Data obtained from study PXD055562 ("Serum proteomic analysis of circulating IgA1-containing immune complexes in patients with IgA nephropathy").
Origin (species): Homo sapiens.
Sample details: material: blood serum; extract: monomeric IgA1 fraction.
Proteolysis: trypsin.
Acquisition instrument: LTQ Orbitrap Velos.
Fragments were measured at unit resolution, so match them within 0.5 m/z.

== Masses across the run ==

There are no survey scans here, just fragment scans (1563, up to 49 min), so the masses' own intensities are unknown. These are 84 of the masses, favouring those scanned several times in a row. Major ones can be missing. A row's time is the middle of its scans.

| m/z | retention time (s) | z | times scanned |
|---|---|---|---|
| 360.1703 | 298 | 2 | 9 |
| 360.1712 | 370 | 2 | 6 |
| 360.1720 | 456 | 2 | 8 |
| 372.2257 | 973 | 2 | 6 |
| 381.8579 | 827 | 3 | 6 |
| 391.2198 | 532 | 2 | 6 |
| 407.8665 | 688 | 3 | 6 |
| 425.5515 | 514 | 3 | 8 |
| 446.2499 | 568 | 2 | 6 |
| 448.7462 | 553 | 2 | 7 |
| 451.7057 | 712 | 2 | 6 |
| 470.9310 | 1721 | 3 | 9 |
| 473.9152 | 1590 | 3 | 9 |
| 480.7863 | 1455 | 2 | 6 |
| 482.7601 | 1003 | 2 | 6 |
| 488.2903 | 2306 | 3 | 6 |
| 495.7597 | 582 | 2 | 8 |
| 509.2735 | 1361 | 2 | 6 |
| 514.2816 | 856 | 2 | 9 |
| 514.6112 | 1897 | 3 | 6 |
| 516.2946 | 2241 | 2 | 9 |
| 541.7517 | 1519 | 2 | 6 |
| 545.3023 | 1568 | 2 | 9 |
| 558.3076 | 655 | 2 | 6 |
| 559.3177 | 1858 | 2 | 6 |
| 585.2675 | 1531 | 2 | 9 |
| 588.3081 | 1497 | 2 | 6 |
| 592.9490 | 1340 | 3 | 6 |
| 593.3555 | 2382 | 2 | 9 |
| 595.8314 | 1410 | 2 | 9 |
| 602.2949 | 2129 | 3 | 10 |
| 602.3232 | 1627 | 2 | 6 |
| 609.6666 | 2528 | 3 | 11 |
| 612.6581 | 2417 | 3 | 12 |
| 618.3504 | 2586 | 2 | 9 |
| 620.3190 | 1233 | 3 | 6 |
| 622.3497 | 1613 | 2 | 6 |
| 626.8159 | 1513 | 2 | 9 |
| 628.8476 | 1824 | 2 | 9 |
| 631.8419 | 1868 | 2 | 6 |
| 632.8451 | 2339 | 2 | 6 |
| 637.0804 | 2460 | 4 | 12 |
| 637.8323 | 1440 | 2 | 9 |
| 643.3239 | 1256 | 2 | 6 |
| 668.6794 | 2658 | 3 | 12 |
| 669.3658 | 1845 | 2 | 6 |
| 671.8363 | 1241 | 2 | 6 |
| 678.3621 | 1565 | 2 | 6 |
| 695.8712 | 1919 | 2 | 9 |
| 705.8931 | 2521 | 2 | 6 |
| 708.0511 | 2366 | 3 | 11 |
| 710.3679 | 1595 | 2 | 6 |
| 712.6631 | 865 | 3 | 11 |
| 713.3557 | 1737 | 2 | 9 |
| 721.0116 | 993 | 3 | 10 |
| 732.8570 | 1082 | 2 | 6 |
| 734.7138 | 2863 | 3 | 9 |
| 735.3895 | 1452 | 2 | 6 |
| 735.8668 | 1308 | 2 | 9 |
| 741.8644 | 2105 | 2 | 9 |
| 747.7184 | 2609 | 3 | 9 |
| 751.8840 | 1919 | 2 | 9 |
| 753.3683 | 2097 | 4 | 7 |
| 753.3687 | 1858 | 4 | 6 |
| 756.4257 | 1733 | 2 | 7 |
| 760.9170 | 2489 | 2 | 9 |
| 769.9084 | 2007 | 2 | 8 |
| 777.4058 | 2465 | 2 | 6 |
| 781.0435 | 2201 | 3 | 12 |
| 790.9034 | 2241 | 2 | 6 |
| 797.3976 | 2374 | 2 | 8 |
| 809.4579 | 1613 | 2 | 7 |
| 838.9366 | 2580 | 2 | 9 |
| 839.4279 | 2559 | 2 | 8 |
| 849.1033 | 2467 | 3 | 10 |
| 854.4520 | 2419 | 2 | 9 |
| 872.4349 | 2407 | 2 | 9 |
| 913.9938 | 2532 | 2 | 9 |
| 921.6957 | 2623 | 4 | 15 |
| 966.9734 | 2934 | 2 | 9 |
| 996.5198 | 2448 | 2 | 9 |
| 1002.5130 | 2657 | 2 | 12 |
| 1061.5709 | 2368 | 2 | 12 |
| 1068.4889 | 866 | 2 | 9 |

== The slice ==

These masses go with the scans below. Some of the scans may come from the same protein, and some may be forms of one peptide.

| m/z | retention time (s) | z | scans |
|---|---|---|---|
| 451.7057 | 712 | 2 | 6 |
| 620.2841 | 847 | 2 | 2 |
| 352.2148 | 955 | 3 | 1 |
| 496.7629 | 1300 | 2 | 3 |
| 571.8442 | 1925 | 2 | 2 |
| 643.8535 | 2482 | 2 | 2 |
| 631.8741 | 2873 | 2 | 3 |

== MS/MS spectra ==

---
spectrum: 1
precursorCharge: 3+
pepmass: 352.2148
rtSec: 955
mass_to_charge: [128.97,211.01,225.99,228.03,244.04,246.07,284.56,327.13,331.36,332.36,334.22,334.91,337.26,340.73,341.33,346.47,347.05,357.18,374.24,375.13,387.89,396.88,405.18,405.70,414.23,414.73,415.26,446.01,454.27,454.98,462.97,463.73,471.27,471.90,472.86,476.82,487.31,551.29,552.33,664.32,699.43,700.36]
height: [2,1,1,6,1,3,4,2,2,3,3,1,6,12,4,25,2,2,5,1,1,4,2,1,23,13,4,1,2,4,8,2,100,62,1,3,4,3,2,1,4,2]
Assignment: QVIINLINQ 85%
Source protein: Phosphatidylinositol-3-phosphatase SAC1 (SACM1L, Q9NTJ5)
Explained peaks: {"precursor-H2O+++": 346.47, "b2": 228.03, "y3": 374.24, "y4": 487.31, "b6-H2O++": 332.36, "b5-NH3": 551.29, "b4": 454.27, "b5-NH3 13C": 552.33, "y3 13C": 375.13}

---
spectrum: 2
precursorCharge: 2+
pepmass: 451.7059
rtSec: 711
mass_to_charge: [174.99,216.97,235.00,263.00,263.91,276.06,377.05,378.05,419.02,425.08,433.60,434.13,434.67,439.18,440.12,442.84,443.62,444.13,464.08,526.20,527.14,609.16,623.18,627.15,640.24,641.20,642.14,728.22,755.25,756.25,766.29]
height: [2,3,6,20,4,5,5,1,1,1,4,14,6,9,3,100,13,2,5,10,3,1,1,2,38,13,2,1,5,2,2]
Assignment: FDNTYSR 98%
Source protein: SEC14-like protein 4 (SEC14L4, Q9UDX3)
Explained peaks: {"precursor-H2O++": 442.84, "y5": 640.24, "b2": 263.00, "b5": 641.20, "y4": 526.20, "a2": 235.00, "b3": 377.05, "y6": 755.25, "y4 13C": 527.14, "y6 13C": 756.25, "b5 13C": 642.14, "b6": 728.22, "b3 13C": 378.05}

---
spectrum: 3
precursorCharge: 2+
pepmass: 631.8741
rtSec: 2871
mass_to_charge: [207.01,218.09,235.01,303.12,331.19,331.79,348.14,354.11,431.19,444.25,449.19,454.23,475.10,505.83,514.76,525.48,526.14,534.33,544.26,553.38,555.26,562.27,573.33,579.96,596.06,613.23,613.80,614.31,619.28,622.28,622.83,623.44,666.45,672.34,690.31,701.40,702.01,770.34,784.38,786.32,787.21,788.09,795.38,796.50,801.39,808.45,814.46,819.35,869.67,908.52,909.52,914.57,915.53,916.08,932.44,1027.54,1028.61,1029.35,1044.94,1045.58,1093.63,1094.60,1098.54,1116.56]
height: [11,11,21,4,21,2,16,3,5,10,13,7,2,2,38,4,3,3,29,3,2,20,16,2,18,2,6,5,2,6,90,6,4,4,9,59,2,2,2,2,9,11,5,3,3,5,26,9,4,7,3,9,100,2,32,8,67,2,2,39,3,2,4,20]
Assignment: AYLTIQELLAK 99%
Source protein: Inter-alpha-trypsin inhibitor heavy chain H1 (ITIH1, P19827)
Explained peaks: {"y8": 915.53, "precursor-H2O++": 622.83, "y9": 1028.61, "y6": 701.40, "b9": 1045.58, "y9++": 514.76, "b8": 932.44, "b5-H2O": 544.26, "y7": 814.46, "y3": 331.19, "b2": 235.01, "b5": 562.27, "b10": 1116.56, "b3": 348.14, "y5": 573.33, "b4": 449.19, "a2": 207.01, "y2": 218.09, "y4": 444.25, "b8-H2O": 914.57, "b7": 819.35, "b6": 690.31, "b9-H2O": 1027.54, "b4-H2O": 431.19, "b10-H2O": 1098.54, "b6-H2O": 672.34, "a5": 534.33, "b7-H2O": 801.39, "y5-H2O": 555.26}

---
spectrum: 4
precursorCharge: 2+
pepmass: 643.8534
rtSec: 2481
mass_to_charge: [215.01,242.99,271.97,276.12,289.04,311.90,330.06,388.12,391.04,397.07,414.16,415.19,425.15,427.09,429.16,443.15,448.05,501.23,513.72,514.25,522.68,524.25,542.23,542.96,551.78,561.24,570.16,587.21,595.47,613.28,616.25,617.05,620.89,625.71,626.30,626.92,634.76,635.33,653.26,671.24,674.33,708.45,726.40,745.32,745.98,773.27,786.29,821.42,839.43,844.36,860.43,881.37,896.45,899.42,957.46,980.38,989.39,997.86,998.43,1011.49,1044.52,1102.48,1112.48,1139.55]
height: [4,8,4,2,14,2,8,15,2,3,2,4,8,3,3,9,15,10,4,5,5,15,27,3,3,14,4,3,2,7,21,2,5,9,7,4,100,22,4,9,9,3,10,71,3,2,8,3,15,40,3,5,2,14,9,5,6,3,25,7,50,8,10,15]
Assignment: EWLLEDLLGAK 80%; or ELWLEDLLGAK 15%
Source protein: Spermatogenesis-associated protein 31G1 (SPATA31G1, Q5VYM1), if the peptide is right
Explained peaks for the first candidate: {"precursor-H2O++": 634.76, "y7": 745.32, "b4": 542.23, "y6": 616.25, "y10-H2O": 1139.55, "y4": 388.12, "b4-H2O": 524.25, "b7": 899.42, "a10": 1112.48, "y5": 501.23, "b5": 671.24, "b6": 786.29, "a4": 514.25, "b7-H2O": 881.37, "b5-H2O": 653.26, "b3": 429.16, "y6 13C": 617.05}

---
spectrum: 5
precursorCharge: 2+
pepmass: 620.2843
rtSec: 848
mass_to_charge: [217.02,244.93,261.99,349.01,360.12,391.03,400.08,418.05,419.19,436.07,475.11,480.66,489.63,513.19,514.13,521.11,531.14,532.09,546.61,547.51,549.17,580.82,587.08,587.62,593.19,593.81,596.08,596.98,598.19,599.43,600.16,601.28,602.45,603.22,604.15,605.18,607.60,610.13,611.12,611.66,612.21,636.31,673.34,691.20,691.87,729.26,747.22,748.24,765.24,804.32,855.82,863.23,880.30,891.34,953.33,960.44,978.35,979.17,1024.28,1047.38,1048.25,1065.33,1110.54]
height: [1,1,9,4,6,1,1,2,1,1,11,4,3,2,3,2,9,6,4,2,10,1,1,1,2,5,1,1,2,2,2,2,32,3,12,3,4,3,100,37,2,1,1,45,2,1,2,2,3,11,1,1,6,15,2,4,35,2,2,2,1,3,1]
Assignment: NFSSLDSGAGER 85%; or NFSSLSDGAGER 15%
Source protein: Xylosyltransferase 1 (XYLT1, Q86Y38)
Explained peaks for the first candidate: {"precursor-H2O++": 611.12, "y7": 691.20, "y10": 978.35, "y9": 891.34, "y8": 804.32, "b5": 549.17, "b5-H2O": 531.14, "b2": 261.99, "y10-H2O++": 480.66, "y10-H2O": 960.44, "b3": 349.01, "b11": 1065.33, "y10++": 489.63, "y10 13C": 979.17, "b4-H2O": 418.05, "b11-H2O": 1047.38}

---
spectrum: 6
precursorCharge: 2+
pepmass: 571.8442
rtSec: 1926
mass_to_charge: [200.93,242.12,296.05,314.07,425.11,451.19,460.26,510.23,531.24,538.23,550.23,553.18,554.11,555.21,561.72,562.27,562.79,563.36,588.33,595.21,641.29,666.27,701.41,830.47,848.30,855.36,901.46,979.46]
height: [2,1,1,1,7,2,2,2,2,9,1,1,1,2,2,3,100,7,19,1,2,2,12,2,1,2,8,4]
Assignment: KLAIQEAELK 70%
Source protein: Dynein axonemal heavy chain 17 (DNAH17, Q9UFH2), if the peptide is right
Explained peaks: {"precursor-H2O++": 562.79, "y8": 901.46, "b9-NH3": 979.46, "y7": 830.47, "y4": 460.26, "y8++": 451.19}

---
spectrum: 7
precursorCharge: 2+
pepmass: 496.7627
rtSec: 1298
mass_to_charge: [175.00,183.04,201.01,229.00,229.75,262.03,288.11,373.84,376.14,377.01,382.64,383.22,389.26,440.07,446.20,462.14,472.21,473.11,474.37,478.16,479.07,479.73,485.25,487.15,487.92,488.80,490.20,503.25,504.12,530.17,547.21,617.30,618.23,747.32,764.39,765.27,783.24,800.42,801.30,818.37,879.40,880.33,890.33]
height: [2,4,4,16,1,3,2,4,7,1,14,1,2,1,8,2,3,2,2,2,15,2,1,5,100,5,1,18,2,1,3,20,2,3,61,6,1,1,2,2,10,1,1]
Assignment: VEM[Oxidation]LNKSR 80%; or LDGGFAAVSR 10%
Source protein: Activating transcription factor 7-interacting protein 2 (ATF7IP2, Q5U623), if the peptide is right
Explained peaks for the first candidate: {"precursor-H2O++": 487.92, "y6": 764.39, "y5": 617.30, "b2": 229.00, "y6++": 382.64, "b3": 376.14, "y6 13C": 765.27, "y4-NH3": 487.15, "a2": 201.01, "y2": 262.03, "y6-NH3": 747.32, "b7": 818.37, "y1": 175.00, "y5 13C": 618.23, "b3 13C": 377.01}

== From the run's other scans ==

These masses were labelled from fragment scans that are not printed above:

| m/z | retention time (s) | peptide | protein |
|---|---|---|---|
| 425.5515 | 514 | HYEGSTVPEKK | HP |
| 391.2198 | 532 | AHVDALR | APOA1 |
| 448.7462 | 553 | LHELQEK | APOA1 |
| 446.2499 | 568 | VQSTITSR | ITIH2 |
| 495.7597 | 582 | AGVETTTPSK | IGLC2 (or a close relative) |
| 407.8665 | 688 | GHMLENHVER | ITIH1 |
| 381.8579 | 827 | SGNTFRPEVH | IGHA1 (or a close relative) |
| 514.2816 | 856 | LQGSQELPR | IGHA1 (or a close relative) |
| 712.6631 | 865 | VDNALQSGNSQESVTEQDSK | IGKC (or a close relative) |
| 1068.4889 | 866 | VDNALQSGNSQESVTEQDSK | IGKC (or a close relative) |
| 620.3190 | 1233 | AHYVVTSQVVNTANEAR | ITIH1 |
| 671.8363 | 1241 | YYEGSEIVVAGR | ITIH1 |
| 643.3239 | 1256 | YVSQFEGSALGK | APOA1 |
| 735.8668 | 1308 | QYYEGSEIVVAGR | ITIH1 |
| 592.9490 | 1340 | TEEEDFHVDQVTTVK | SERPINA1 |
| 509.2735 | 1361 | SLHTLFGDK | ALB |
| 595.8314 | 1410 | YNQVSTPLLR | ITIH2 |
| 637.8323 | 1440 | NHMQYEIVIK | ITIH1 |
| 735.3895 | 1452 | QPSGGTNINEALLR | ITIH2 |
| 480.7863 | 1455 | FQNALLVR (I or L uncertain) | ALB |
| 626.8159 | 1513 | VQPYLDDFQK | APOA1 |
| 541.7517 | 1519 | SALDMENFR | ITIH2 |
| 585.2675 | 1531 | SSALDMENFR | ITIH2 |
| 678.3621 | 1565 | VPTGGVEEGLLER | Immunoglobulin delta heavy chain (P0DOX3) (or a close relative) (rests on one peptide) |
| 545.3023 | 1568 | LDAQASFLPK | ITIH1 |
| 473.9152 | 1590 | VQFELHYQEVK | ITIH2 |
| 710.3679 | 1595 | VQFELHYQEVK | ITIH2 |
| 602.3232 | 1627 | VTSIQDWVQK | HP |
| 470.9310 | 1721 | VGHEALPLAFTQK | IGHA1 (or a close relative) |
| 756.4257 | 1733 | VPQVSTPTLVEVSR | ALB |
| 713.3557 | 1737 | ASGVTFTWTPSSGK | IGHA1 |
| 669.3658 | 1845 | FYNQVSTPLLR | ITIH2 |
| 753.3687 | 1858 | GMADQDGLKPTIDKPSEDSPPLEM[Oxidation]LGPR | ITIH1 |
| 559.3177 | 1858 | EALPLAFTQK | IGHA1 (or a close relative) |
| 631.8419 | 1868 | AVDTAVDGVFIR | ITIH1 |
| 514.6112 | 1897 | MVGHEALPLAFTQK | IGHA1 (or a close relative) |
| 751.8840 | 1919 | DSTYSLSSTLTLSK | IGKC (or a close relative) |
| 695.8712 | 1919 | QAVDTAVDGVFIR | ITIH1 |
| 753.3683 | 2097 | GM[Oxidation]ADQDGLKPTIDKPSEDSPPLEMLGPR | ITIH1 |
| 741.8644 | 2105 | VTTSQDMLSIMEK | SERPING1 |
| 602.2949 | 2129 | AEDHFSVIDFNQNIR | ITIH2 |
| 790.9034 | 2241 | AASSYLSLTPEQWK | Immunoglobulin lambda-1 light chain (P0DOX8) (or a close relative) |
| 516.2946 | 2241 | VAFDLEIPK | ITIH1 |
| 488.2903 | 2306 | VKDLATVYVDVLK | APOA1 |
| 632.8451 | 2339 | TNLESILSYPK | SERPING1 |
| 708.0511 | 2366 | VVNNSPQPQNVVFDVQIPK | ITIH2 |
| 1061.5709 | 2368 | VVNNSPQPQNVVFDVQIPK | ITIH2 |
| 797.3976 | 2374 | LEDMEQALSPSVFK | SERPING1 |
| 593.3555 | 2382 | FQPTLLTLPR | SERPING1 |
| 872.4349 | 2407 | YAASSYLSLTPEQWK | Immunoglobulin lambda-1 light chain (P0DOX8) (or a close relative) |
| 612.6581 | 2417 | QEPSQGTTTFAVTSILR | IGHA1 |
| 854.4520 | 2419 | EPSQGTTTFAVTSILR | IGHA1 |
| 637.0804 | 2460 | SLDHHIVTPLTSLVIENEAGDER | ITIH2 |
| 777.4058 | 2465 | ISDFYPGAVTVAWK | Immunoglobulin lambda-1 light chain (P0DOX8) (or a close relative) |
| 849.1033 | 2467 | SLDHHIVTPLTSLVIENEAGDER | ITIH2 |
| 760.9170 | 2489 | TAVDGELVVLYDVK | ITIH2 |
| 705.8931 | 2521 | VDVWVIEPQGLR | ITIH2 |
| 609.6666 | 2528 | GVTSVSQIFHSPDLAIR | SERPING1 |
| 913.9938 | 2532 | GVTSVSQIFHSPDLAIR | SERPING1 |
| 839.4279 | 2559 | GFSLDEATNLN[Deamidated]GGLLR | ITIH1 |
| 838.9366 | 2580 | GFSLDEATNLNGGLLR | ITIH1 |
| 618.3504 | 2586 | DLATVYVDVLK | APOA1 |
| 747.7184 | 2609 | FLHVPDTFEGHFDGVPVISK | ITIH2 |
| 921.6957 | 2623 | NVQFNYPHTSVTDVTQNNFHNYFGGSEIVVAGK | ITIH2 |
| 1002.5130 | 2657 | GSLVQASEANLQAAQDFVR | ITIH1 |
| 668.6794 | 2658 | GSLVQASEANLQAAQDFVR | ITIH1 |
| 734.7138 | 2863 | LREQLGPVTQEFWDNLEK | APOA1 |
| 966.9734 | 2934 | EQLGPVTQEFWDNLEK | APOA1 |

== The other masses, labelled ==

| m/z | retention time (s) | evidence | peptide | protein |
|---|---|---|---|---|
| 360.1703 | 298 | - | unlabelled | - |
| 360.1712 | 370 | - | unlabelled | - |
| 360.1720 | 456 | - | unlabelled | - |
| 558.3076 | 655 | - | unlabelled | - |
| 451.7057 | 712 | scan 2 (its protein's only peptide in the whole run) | FDNTYSR | SEC14L4 (rests on one peptide) |
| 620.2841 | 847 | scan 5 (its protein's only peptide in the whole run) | NFSSLDSGAGER | XYLT1 (rests on one peptide) |
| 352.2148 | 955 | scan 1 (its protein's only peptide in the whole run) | QVIINLINQ | SACM1L (rests on one peptide) |
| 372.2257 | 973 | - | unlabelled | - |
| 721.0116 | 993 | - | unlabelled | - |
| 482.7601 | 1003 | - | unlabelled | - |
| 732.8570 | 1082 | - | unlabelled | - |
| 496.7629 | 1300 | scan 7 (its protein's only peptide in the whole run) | VEM[Oxidation]LNKSR (uncertain) | ATF7IP2, if the peptide is right (rests on one peptide) |
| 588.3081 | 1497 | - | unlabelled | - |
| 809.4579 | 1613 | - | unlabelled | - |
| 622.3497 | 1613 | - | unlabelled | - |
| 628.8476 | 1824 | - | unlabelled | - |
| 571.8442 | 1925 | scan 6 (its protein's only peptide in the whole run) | KLAIQEAELK (uncertain) | DNAH17, if the peptide is right (rests on one peptide) |
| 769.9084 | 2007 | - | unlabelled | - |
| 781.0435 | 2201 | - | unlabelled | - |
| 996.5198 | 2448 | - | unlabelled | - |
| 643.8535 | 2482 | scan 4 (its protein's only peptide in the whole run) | EWLLEDLLGAK (uncertain) | SPATA31G1, if the peptide is right (rests on one peptide) |
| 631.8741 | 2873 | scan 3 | AYLTIQELLAK | ITIH1 |